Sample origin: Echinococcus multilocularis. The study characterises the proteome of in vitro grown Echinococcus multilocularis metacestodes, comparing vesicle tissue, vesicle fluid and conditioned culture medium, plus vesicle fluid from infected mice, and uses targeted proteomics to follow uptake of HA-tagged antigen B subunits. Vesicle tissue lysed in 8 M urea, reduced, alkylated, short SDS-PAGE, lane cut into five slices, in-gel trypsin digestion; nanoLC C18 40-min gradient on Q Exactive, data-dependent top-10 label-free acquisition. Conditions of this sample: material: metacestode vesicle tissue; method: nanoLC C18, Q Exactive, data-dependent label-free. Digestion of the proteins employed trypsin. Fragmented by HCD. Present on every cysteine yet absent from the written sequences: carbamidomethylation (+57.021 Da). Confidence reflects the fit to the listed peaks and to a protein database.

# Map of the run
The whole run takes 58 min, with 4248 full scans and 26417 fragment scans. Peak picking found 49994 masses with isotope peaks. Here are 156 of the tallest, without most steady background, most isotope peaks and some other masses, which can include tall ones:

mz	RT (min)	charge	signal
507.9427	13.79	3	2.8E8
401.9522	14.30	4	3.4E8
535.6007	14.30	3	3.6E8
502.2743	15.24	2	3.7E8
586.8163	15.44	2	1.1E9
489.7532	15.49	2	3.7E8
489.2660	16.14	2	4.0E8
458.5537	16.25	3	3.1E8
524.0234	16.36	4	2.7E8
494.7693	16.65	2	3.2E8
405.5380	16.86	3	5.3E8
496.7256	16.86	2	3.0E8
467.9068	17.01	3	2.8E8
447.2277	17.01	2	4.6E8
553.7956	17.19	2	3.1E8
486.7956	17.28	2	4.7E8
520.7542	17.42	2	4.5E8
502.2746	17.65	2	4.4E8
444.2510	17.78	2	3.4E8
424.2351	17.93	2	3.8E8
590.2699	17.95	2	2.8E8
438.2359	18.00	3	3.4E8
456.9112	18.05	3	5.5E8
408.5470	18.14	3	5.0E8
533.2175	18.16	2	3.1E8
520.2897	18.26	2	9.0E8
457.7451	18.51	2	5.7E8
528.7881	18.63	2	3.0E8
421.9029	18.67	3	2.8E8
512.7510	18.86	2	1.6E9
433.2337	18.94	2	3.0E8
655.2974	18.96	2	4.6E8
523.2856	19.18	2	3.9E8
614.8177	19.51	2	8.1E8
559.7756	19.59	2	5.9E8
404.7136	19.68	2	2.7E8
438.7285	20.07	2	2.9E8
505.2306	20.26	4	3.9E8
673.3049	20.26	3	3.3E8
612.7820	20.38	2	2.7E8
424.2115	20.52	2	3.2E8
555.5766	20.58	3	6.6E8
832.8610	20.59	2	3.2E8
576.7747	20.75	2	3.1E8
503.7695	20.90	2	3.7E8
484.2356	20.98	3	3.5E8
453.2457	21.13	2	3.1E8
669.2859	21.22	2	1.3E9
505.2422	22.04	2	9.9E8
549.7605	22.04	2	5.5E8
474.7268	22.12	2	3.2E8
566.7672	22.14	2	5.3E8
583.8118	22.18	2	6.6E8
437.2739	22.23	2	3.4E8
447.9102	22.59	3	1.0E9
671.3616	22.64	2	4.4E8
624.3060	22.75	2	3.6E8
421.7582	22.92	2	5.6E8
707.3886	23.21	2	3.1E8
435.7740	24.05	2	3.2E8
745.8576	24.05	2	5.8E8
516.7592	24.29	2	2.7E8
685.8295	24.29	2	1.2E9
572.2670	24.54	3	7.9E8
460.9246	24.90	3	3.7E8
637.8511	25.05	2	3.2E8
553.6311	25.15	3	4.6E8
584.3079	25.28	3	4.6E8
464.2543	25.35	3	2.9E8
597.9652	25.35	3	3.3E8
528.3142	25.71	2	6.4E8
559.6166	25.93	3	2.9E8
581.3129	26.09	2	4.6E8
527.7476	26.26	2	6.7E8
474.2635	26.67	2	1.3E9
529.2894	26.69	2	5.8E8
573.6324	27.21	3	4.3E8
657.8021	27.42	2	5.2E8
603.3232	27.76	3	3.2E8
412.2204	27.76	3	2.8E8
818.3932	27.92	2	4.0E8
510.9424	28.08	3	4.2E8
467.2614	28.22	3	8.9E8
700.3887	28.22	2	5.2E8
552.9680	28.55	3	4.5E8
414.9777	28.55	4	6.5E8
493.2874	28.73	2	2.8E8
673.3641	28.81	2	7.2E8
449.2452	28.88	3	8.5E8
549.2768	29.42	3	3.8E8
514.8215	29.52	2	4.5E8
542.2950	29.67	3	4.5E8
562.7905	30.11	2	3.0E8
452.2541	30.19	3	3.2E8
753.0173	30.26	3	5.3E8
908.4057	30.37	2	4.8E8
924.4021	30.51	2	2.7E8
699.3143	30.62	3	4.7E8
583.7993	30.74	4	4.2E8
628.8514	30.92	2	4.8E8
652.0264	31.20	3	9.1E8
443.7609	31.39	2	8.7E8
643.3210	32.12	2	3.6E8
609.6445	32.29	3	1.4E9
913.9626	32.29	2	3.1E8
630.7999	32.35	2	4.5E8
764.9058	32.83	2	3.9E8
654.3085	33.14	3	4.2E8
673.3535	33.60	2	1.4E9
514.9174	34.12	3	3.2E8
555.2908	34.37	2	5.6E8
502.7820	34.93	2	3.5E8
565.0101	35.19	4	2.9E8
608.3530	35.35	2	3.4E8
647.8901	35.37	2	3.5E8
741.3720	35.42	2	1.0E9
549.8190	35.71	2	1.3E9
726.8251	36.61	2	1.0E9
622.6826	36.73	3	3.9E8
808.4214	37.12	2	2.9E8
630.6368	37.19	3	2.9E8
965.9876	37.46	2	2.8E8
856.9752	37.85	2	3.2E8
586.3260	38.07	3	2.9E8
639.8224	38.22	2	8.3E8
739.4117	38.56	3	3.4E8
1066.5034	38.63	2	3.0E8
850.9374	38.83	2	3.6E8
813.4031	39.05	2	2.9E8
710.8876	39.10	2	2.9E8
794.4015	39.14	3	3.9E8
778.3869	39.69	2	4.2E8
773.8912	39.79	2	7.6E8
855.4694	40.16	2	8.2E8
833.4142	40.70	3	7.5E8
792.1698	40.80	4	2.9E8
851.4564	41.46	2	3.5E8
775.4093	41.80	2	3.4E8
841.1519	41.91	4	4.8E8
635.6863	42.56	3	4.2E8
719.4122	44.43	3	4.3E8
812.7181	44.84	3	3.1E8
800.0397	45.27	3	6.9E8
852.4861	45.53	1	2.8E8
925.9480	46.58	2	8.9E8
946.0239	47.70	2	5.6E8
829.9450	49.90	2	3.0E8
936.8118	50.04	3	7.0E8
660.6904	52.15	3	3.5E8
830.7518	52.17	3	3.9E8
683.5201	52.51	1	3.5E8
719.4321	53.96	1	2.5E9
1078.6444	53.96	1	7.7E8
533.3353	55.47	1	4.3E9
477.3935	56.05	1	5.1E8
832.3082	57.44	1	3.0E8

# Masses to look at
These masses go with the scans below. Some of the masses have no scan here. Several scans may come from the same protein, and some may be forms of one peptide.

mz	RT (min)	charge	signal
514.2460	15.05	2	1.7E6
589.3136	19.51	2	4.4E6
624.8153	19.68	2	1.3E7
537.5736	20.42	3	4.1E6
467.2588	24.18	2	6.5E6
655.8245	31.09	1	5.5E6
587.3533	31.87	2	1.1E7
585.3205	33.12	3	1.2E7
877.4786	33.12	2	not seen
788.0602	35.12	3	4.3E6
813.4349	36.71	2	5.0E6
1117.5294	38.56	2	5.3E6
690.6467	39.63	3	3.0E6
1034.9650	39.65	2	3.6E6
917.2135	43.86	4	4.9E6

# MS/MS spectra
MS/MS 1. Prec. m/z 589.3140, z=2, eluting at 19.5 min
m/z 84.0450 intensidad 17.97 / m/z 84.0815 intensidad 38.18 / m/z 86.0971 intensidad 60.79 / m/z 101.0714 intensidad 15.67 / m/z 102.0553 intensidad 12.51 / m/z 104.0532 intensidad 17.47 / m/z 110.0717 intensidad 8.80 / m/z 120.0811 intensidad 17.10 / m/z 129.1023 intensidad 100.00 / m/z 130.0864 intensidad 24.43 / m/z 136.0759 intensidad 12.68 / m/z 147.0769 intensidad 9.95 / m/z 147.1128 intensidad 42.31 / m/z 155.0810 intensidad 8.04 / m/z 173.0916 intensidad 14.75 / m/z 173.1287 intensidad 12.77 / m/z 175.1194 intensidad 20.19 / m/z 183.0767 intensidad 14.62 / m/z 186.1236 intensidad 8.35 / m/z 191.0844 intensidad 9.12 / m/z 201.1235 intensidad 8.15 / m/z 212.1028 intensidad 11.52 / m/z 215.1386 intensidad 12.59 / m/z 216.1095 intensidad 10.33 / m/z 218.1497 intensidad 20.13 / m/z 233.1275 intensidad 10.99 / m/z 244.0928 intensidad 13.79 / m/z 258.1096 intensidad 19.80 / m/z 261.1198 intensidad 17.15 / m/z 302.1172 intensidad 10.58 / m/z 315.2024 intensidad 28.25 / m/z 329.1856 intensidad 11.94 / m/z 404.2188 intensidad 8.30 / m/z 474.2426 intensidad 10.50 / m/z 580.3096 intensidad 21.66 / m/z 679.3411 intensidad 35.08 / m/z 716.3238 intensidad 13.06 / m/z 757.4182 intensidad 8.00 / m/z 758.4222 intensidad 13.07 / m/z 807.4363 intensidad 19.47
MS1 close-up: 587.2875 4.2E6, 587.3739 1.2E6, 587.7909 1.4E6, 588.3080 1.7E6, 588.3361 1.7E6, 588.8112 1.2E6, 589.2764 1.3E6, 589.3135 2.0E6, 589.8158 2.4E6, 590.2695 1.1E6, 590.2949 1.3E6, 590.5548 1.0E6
Peptide call: EAGLKGFEQAK
Probability correct: 99%
What each peak is:
ion	m/z
y1-H2O+	129.1023
imm. L/I	86.0971
y1+	147.1128
imm. K-NH3	84.0815
y6+	679.3411
y1-NH3+	130.0864
prec-H2O++	580.3096
y2+	218.1497
b3+	258.1096
y7+	807.4363
imm. E-H2O	84.0450
imm. F	120.0811
imm. Q	101.0714
a2+	173.0916
b2-H2O+	183.0767
a1+	102.0553
y3-NH3+	329.1856
int. KG	186.1236
y7++	404.2188
y2-NH3+	201.1235

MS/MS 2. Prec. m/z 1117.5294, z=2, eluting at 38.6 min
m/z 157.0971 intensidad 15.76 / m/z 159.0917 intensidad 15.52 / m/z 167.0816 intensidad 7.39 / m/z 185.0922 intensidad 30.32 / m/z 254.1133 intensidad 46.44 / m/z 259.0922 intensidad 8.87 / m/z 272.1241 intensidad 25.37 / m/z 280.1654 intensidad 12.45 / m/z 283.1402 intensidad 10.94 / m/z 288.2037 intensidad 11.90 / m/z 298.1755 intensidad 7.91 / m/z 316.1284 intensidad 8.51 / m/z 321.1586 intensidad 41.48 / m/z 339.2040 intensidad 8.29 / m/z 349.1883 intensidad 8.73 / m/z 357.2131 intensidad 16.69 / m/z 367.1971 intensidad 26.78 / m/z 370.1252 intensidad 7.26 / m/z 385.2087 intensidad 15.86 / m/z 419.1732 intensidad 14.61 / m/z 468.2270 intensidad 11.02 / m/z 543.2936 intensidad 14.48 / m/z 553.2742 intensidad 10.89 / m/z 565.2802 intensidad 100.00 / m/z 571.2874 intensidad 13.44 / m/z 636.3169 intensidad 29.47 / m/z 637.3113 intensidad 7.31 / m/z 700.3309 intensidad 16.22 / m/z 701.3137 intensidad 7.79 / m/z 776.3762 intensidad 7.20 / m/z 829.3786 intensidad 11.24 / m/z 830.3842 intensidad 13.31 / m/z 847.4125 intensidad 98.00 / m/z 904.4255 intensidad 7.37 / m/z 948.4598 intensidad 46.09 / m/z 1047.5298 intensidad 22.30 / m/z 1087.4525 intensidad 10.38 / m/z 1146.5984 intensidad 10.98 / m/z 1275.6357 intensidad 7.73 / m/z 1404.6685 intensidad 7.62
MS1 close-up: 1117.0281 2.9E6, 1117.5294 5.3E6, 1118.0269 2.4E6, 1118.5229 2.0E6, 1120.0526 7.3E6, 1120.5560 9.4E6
Peptide call: EAMCLNTNGSLANGLIN[Deamidated]GDLR
Probability correct: 15%
Close rivals: EAMCLNTNGSLAN[Deamidated]GLINGDLR - 15%; EAMCLNTN[Deamidated]GSLANGLINGDLR - 15%; EAMCLN[Deamidated]TNGSLANGLINGDLR - 5%; anything else - 50%
What each peak is, assuming the first:
ion	m/z
y2+	288.2037

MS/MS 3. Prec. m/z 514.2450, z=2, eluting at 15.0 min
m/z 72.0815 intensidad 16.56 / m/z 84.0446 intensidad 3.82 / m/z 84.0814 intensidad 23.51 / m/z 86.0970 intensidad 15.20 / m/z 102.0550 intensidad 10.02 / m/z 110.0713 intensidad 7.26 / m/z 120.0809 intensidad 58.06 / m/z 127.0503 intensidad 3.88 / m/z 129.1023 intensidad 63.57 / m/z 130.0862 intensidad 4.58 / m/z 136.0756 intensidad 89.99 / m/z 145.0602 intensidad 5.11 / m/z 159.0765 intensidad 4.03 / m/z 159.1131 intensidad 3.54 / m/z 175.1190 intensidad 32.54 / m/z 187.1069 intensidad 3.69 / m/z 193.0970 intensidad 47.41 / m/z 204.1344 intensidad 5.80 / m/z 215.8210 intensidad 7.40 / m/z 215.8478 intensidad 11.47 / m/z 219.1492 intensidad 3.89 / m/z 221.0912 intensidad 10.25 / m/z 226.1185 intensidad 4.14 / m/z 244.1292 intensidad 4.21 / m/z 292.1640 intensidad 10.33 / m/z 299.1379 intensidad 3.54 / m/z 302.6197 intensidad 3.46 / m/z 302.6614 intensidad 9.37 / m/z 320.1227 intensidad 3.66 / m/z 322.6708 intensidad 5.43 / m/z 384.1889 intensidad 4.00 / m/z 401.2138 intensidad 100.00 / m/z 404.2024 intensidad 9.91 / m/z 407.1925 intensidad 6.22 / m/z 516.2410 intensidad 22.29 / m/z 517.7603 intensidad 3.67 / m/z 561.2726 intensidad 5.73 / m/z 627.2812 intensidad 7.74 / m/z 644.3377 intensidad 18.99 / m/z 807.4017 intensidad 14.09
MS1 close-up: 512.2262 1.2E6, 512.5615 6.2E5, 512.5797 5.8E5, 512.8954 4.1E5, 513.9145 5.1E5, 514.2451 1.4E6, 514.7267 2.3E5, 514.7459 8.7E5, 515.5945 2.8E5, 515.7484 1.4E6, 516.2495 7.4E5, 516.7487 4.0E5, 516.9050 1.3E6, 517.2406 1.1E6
Peptide call: GYYKDPER
Probability correct: 99%
What each peak is:
ion	m/z
y3+	401.2138
imm. Y	136.0756
a2+	193.0970
y1+	175.1190
imm. K-NH3	84.0814
y4+	516.2410
y5+	644.3377
y6+	807.4017
int. YK	292.1640
b2+	221.0912
imm. E	102.0550
y6++	404.2024
b5+	627.2812
int. YKD	407.1925
y5++	322.6708
int. KD	244.1292
y3-NH3+	384.1889
imm. E-H2O	84.0446

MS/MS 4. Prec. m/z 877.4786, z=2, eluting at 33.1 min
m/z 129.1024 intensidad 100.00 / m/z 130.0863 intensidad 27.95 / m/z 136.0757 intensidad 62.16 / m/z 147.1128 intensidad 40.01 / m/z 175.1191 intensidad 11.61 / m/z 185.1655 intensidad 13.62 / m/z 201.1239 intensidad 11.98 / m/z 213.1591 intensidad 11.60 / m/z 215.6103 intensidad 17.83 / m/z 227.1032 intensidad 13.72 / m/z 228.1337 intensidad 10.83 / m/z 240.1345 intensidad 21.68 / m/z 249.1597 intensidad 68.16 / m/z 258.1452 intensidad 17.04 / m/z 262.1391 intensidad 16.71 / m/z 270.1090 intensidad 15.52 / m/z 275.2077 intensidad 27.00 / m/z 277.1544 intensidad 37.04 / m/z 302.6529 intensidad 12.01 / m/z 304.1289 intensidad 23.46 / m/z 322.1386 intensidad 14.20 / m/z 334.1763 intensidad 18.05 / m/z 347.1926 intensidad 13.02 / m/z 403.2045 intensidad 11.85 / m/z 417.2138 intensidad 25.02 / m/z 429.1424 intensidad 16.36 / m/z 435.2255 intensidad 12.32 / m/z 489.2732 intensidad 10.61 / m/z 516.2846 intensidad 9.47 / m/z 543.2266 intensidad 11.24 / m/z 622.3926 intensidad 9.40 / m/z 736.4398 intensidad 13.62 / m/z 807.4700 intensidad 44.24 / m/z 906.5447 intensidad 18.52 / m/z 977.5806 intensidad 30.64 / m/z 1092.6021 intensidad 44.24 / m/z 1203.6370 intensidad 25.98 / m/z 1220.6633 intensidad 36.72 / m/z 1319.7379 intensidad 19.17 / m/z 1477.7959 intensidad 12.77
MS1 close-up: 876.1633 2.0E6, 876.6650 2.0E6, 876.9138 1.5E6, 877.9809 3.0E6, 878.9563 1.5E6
Peptide call: LYGTVQDAVANSFIKK
Probability correct: 99%
What each peak is:
ion	m/z
y1-H2O+	129.1024
a2+	249.1597
imm. Y	136.0757
y7+	807.4700
y10+	1092.6021
y1+	147.1128
b2+	277.1544
y11+	1220.6633
y9+	977.5806
y1-NH3+	130.0863
y2+	275.2077
y11-NH3+	1203.6370
b4-H2O+	417.2138
int. YGT-H2O	304.1289
int. GTV-H2O	240.1345
y12+	1319.7379
y8+	906.5447
b3+	334.1763
int. GTV	258.1452
int. YGT	322.1386
y6+	736.4398
y14+	1477.7959
b4+	435.2255
int. TV	201.1239
int. VQ	228.1337
b5-H2O+	516.2846
y5+	622.3926

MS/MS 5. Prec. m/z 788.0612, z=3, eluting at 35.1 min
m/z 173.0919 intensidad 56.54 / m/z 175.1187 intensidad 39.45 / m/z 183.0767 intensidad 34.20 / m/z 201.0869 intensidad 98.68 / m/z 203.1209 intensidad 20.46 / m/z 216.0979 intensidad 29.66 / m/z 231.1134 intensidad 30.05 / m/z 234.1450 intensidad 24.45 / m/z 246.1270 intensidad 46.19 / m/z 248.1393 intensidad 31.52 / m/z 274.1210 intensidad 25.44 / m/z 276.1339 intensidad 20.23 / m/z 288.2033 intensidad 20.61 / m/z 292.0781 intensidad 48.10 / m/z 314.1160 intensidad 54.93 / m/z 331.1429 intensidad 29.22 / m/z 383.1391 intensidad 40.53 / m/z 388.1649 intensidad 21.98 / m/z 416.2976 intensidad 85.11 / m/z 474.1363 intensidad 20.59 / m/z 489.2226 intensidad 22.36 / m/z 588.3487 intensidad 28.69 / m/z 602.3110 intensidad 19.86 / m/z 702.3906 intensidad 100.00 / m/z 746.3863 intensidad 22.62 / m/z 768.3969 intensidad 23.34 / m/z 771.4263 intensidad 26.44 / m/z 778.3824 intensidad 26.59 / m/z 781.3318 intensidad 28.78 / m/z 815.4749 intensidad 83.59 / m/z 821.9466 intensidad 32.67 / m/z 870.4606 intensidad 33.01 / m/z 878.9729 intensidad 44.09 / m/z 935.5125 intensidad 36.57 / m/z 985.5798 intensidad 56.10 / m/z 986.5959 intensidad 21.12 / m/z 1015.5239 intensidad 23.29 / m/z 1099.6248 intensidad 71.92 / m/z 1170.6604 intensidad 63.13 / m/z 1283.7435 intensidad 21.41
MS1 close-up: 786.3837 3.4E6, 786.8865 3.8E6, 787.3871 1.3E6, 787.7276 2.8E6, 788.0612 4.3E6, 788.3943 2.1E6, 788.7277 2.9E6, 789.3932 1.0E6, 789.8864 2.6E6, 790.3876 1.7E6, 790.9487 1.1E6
Peptide call: EAMCLNTNGSLANGLINGDLRK as its M+1 isotope
Probability correct: 99%
What each peak is:
ion	m/z
y6+	702.3906
b2+	201.0869
y3+	416.2976
y7+	815.4749
y10+	1099.6248
y11+	1170.6604
a2+	173.0919
y9+	985.5798
b3-H2O+	314.1160
int. MC	292.0781
int. CL-CO	246.1270
y17++	878.9729
y18++	935.5125
b2-H2O+	183.0767
y17-NH3++	870.4606
y16++	821.9466
int. NT	216.0979
y5+	588.3487
y15++	771.4263
int. CL	274.1210
y19++	1015.5239
int. CLN	388.1649
y12+	1283.7435

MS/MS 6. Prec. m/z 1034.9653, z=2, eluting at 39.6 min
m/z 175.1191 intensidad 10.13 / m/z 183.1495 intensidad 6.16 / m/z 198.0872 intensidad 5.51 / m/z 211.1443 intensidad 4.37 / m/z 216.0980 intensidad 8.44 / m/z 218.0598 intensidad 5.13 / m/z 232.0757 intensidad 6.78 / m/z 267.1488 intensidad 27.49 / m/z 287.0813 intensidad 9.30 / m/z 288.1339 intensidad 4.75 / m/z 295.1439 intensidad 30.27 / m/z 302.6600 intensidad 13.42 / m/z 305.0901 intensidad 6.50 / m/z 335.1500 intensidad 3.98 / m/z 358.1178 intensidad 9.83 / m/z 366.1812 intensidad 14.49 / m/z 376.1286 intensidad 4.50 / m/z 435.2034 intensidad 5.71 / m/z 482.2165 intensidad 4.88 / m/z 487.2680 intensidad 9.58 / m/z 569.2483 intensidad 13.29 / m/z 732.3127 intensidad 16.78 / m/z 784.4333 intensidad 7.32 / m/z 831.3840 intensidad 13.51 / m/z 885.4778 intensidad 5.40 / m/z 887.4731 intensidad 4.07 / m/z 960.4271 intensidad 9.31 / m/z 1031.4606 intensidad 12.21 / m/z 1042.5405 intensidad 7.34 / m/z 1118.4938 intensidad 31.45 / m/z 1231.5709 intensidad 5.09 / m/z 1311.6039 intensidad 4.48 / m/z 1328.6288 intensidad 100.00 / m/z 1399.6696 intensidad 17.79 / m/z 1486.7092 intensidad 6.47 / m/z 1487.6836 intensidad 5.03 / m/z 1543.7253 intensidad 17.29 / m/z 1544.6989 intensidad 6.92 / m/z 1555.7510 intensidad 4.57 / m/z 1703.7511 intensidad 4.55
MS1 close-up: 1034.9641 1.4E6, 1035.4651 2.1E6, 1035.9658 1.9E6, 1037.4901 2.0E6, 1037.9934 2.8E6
Peptide call: FFACGSAPISAEVYSFCR
Probability correct: 99%
What each peak is:
ion	m/z
y11+	1328.6288
y9+	1118.4938
b2+	295.1439
a2+	267.1488
y12+	1399.6696
y14+	1543.7253
y5+	732.3127
b3+	366.1812
y6+	831.3840
y4+	569.2483
y8+	1031.4606
y1+	175.1191
y7+	960.4271
int. CGS-H2O	287.0813
int. GSA	216.0980
int. AC	232.0757
int. CGS	305.0901
y13+	1486.7092
int. PI-CO	183.1495
int. GSA-H2O	198.0872
int. CG	218.0598
y10+	1231.5709
y3+	482.2165
y15+	1703.7511
int. ACGS	376.1286
y11-NH3+	1311.6039
int. PI	211.1443
y2+	335.1500

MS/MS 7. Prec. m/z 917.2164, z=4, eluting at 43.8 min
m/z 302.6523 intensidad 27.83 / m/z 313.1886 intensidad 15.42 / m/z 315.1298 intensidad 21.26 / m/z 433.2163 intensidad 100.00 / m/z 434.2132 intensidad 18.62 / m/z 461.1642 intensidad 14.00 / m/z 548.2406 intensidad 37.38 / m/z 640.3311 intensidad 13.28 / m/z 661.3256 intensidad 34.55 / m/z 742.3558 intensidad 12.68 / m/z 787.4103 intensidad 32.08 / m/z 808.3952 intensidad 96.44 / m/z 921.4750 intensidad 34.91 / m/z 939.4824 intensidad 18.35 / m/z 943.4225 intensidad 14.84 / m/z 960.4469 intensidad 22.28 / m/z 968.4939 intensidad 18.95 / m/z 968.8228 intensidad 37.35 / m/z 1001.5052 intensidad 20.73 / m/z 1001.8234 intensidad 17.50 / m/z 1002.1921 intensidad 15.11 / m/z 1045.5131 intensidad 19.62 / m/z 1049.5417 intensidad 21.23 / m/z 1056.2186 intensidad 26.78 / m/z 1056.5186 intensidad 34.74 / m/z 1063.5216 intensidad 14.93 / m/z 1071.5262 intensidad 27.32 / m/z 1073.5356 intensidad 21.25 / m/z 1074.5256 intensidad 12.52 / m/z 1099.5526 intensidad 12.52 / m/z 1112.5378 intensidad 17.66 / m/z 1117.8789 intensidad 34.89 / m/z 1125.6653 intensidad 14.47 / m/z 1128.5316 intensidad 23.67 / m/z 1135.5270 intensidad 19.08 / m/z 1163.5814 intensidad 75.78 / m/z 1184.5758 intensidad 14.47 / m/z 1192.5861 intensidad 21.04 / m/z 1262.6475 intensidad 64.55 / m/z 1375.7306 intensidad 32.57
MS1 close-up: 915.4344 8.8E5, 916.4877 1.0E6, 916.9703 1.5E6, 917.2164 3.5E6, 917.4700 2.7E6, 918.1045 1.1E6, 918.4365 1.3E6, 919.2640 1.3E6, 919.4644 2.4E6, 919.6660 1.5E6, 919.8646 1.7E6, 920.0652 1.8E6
Peptide call: LAQGEYVSPERVEMIYAQSHLVNQIFLDGNSR as its M+2 isotope
Probability correct: 90%
What each peak is:
ion	m/z
y4+	433.2163
y7+	808.3952
y10+	1163.5814
y11+	1262.6475
y5+	548.2406
y25+++ isotope	968.8228
y8+	921.4750
y29+++	1117.8789
b10-H2O+	1056.5186
y6+	661.3256
y12+	1375.7306
b17-NH3++	960.4469
int. QGE	315.1298
y9+	1049.5417
b21-H2O++	1192.5861
y26+++	1001.5052
y25+++	968.4939
y24+++	939.4824
b26+++	1001.8234
b3+	313.1886
int. PERVEM	742.3558
b10+	1074.5256

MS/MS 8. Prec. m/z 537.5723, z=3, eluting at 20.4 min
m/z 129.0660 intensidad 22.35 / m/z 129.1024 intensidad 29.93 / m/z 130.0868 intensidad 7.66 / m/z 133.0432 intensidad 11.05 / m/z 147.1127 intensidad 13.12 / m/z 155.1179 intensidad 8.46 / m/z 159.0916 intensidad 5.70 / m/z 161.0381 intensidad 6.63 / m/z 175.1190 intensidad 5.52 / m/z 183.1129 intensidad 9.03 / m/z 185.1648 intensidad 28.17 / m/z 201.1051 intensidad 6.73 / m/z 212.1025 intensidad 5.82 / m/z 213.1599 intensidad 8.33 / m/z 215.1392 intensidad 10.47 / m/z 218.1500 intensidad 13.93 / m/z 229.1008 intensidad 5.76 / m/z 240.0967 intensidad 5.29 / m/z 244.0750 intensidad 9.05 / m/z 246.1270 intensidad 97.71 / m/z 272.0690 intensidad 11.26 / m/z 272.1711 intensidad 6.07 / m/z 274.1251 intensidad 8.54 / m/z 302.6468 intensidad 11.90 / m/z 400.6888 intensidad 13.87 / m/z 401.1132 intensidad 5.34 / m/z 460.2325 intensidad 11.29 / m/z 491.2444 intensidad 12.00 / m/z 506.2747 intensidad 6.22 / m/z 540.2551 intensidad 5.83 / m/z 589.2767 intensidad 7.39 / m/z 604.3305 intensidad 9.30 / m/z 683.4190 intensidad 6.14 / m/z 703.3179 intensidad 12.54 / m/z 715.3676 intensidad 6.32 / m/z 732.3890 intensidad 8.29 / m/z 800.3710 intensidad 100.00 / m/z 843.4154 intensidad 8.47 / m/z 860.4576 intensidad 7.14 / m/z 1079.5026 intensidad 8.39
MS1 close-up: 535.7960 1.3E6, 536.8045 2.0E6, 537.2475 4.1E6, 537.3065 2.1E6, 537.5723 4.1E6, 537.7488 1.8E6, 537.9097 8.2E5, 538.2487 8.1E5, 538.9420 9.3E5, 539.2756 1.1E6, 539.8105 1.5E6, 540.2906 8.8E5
Peptide call: ECEISDEELCAKK
Probability correct: 90%
What each peak is:
ion	m/z
y1-H2O+	129.1024
y1+	147.1127
b2-H2O+	272.0690
imm. C(cam)	133.0432
y9+	1079.5026
y1-NH3+	130.0868
y4+	506.2747
y9++	540.2551
b3-H2O+	401.1132
Probably mixed in: CIPNEGMPR/2 at m/z 537.25, with y1+ 175.1190, y2+ 272.1711, y4+ 460.2325, y5+ 589.2767, y6+ 703.3179, y7+ 800.3710

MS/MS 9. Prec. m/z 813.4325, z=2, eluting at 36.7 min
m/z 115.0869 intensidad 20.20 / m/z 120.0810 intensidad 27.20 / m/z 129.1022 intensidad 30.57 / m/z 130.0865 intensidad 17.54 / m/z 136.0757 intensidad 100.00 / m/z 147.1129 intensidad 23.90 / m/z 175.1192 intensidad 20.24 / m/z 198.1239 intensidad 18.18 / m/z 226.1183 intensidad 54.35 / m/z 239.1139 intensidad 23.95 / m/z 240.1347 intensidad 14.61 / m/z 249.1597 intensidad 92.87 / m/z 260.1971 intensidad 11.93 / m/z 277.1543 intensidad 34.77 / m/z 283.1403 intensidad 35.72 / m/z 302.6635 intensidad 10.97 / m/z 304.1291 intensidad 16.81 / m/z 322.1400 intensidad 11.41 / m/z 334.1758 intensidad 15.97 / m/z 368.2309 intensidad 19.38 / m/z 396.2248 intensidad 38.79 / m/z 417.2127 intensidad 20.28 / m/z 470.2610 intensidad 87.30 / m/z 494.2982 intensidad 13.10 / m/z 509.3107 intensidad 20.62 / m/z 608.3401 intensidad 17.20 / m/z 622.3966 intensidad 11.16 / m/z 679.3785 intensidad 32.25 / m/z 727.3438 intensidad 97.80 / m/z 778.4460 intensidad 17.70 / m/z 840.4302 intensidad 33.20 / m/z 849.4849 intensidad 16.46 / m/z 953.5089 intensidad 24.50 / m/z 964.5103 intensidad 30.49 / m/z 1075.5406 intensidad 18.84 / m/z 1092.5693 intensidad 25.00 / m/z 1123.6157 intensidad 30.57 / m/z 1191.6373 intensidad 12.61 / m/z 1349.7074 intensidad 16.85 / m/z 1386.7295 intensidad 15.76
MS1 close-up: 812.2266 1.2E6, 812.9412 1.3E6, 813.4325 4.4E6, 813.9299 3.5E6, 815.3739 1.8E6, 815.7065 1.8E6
Compared with scan 4, this peptide measures about 128.09 Da lighter. The peaks in common include that scan's b2+, b3+ and y1+. Moved by the same mass: that scan's y5+ to 494.2982 (y4+ here), y6+ to 608.3401 (y5+ here), y7+ to 679.3785 (y6+ here), y8+ to 778.4460 (y7+ here), y9+ to 849.4849 (y8+ here).
Peptide call: LYGTVQDAVANSFIK
Probability correct: 99%
What each peak is:
ion	m/z
imm. Y	136.0757
a2+	249.1597
b2+	277.1543
y6+	679.3785
y1-H2O+	129.1022
y9+	964.5103
imm. F	120.0810
y10+	1092.5693
y1+	147.1129
b4-H2O+	417.2127
y10-NH3+	1075.5406
y7+	778.4460
y1-NH3+	130.0865
y5+	608.3401
y13+	1349.7074
int. YGT-H2O	304.1291
y8+	849.4849
b3+	334.1758
y4+	494.2982
y11+	1191.6373
y2+	260.1971
int. YGT	322.1400

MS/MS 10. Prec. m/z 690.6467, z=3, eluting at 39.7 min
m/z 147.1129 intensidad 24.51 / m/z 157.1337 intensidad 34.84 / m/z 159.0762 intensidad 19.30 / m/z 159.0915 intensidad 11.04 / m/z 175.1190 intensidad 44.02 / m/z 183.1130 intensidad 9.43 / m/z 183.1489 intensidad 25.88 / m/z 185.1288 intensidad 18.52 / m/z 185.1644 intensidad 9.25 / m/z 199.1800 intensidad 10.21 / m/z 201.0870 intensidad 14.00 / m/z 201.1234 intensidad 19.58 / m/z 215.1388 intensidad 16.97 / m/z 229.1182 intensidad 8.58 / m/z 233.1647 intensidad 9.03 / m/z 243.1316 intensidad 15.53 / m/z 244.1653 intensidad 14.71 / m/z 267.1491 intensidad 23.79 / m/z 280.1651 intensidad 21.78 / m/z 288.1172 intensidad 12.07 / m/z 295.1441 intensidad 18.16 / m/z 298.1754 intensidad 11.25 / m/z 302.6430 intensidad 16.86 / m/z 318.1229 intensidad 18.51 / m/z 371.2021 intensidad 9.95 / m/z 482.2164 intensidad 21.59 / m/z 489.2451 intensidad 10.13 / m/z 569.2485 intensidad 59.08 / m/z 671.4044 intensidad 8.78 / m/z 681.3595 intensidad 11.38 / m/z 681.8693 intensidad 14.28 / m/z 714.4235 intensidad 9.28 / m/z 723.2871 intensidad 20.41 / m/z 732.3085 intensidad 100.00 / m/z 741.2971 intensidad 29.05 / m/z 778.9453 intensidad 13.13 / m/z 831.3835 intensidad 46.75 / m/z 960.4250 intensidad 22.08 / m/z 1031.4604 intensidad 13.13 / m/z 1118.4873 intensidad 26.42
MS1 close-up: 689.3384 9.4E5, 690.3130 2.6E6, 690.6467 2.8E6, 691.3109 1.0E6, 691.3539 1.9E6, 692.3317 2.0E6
Peptide call: FFACGSAPISAEVYSFCR as its M+1 isotope
Probability correct: 99%
What each peak is:
ion	m/z
y5+	732.3085
y4+	569.2485
y6+	831.3835
y1+	175.1190
b7+	741.2971
y9+	1118.4873
a2+	267.1491
y7+	960.4250
int. PIS-H2O	280.1651
y3+	482.2164
b7-H2O+	723.2871
int. IS	201.1234
int. SA	159.0762
y2-NH3+	318.1229
b2+	295.1441
int. AE	201.0870
y8+	1031.4604
int. SAE	288.1172
int. PIS	298.1754
int. IS-H2O	183.1130
int. EV	229.1182

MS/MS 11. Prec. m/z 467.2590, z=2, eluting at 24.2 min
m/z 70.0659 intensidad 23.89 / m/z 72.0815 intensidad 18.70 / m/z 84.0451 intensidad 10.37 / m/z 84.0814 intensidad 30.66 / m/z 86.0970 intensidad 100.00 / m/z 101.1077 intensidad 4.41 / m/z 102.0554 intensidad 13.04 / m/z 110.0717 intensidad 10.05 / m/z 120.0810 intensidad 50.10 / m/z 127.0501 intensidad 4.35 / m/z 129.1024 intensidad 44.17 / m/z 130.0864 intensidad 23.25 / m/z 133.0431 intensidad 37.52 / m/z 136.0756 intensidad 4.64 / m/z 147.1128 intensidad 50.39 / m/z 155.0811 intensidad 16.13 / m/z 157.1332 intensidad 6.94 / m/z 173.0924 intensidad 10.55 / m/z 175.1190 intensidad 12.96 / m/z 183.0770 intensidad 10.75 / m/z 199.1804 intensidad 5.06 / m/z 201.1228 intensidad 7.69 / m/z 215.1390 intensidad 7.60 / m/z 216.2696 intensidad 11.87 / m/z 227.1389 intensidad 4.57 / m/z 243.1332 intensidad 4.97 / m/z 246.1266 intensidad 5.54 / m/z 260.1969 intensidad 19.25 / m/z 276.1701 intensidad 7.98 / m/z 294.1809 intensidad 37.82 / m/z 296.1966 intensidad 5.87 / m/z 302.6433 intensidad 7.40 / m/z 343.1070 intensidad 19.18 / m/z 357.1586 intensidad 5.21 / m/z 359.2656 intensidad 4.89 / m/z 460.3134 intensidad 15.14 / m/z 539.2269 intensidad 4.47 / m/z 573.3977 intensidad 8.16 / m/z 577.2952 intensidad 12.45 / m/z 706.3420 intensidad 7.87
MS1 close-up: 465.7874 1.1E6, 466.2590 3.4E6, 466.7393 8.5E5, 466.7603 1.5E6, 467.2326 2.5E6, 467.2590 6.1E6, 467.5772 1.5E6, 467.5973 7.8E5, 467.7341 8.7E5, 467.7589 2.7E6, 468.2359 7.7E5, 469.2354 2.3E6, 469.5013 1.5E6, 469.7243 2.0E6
Peptide call: EACLTVLK
Probability correct: 99%
What each peak is:
ion	m/z
imm. L/I	86.0970
y1+	147.1128
y1-H2O+	129.1024
imm. C(cam)	133.0431
imm. K-NH3	84.0814
y1-NH3+	130.0864
y2+	260.1969
b3-H2O+	343.1070
imm. V	72.0815
y4+	460.3134
a1+	102.0554
b2-H2O+	183.0770
a2+	173.0924
imm. E-H2O	84.0451
y5+	573.3977
int. TV	201.1228
int. LT	215.1390
y3+	359.2656
imm. K	101.1077

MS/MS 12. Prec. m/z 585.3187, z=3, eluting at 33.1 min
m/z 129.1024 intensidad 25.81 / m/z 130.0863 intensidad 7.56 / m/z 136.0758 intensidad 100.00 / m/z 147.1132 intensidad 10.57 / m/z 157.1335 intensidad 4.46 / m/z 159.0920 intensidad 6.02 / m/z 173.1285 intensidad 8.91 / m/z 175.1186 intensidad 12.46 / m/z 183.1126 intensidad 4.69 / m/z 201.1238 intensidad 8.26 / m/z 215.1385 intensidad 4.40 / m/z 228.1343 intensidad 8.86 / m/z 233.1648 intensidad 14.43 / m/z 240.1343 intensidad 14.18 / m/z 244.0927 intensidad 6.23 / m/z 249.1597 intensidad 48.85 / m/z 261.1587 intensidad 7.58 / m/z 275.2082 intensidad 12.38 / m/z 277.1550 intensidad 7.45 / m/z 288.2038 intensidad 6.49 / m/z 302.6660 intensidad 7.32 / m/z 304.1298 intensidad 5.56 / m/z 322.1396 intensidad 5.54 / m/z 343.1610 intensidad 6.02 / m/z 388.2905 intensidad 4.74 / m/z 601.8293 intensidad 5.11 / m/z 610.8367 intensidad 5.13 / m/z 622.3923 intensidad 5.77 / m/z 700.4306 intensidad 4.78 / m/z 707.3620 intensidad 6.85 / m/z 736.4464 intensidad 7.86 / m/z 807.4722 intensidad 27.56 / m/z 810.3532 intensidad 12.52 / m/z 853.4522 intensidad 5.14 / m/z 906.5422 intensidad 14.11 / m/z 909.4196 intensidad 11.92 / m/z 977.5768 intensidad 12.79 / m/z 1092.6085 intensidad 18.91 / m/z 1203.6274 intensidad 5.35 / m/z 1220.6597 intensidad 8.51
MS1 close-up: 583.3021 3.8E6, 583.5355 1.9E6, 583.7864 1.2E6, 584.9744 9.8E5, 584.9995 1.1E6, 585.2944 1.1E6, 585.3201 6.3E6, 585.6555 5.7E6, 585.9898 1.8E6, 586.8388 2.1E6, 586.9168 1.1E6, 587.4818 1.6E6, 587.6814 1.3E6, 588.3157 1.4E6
Same neutral mass as scan 4, at another charge and at about the same time. Recurring here: scan 4's y1+, y2+, y5+, y7+, y8+, y9+, y10+ and y11+.
Peptide call: LYGTVQDAVANSFIKK
Probability correct: 99%
What each peak is:
ion	m/z
imm. Y	136.0758
a2+	249.1597
y7+	807.4722
y1-H2O+	129.1024
y10+	1092.6085
int. FI-CO	233.1648
y8+	906.5422
y9+	977.5768
y2+	275.2082
y1+	147.1132
int. TV-CO	173.1285
int. VQ	228.1343
y11+	1220.6597
int. TV	201.1238
int. FI	261.1587
y1-NH3+	130.0863
b2+	277.1550
int. QD	244.0927
int. VQD	343.1610
y5+	622.3923
int. YGT-H2O	304.1298
int. YGT	322.1396
y11-NH3+	1203.6274
y11++	610.8367
y11-H2O++	601.8293
y3+	388.2905
int. TV-H2O	183.1126

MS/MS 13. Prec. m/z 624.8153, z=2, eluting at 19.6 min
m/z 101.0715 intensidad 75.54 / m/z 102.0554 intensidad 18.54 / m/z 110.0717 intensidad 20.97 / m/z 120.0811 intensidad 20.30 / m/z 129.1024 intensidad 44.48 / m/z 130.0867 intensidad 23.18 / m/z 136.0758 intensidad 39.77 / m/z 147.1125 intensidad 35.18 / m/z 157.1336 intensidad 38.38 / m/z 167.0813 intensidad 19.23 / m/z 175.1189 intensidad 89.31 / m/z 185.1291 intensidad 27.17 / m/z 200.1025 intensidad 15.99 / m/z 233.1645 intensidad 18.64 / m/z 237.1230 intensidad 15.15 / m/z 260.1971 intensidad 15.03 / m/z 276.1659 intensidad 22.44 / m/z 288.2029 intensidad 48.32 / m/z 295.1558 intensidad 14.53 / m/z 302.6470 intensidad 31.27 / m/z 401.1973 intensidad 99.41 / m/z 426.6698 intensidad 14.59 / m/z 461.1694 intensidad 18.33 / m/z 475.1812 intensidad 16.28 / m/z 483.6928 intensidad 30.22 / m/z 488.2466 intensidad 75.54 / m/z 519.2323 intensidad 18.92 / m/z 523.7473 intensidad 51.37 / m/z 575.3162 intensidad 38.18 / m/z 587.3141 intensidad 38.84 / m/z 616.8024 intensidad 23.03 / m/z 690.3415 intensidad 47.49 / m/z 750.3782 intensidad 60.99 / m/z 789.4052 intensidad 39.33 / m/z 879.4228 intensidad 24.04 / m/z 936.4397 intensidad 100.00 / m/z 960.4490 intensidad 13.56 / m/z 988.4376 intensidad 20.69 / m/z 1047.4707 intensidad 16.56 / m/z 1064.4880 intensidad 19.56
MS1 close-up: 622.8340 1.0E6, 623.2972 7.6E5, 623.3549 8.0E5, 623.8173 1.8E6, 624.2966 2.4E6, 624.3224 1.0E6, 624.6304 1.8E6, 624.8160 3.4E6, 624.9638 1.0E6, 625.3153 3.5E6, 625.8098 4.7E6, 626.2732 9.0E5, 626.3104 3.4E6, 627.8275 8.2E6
Peptide call: LAQGEYVSPER
Probability correct: 99%
What each peak is:
ion	m/z
y8+	936.4397
y1+	175.1189
imm. Q	101.0715
y4+	488.2466
y6+	750.3782
y9-H2O++	523.7473
imm. Y	136.0758
y5+	587.3141
a2+	157.1336
b2+	185.1291
y7+	879.4228
y9+	1064.4880
imm. E	102.0554
y9-NH3+	1047.4707
int. AQ	200.1025

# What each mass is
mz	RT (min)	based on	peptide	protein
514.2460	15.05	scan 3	GYYKDPER	long-chain-fatty-acid--CoA ligase (A0A068XYB0)
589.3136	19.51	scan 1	EAGLKGFEQAK	long-chain-fatty-acid--CoA ligase (A0A068XYB0)
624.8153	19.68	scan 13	LAQGEYVSPER	long-chain-fatty-acid--CoA ligase (A0A068XYB0)
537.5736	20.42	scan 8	ECEISDEELCAKK	long-chain-fatty-acid--CoA ligase (A0A068XYB0)
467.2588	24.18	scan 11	EACLTVLK	long-chain-fatty-acid--CoA ligase (A0A068XYB0)
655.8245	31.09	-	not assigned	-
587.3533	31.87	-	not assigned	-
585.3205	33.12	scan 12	LYGTVQDAVANSFIKK	long-chain-fatty-acid--CoA ligase (A0A068XYB0)
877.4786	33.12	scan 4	LYGTVQDAVANSFIKK	long-chain-fatty-acid--CoA ligase (A0A068XYB0)
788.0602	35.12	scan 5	EAMCLNTNGSLANGLINGDLRK as its M+1 isotope	long-chain-fatty-acid--CoA ligase (A0A068XYB0)
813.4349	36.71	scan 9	LYGTVQDAVANSFIK	long-chain-fatty-acid--CoA ligase (A0A068XYB0)
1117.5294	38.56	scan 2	EAMCLNTNGSLANGLIN[Deamidated]GDLR (only a guess)	long-chain-fatty-acid--CoA ligase (A0A068XYB0), if the peptide is right
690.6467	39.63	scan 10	FFACGSAPISAEVYSFCR as its M+1 isotope	long-chain-fatty-acid--CoA ligase (A0A068XYB0)
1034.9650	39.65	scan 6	FFACGSAPISAEVYSFCR	long-chain-fatty-acid--CoA ligase (A0A068XYB0)
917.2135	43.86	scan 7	LAQGEYVSPERVEMIYAQSHLVNQIFLDGNSR as its M+2 isotope	long-chain-fatty-acid--CoA ligase (A0A068XYB0)

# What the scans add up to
- Scans 1, 3, 4, 5, 6, 7, 8, 9, 10, 11, 12 and 13: 10 peptides of long-chain-fatty-acid--CoA ligase (EmuJ_000445600, A0A068XYB0). These scans cover residues 368-383, 426-443, 515-522, 559-590, 607-628, 631-651 and 659-669 of its 714 residues. Scan 2 may belong here too.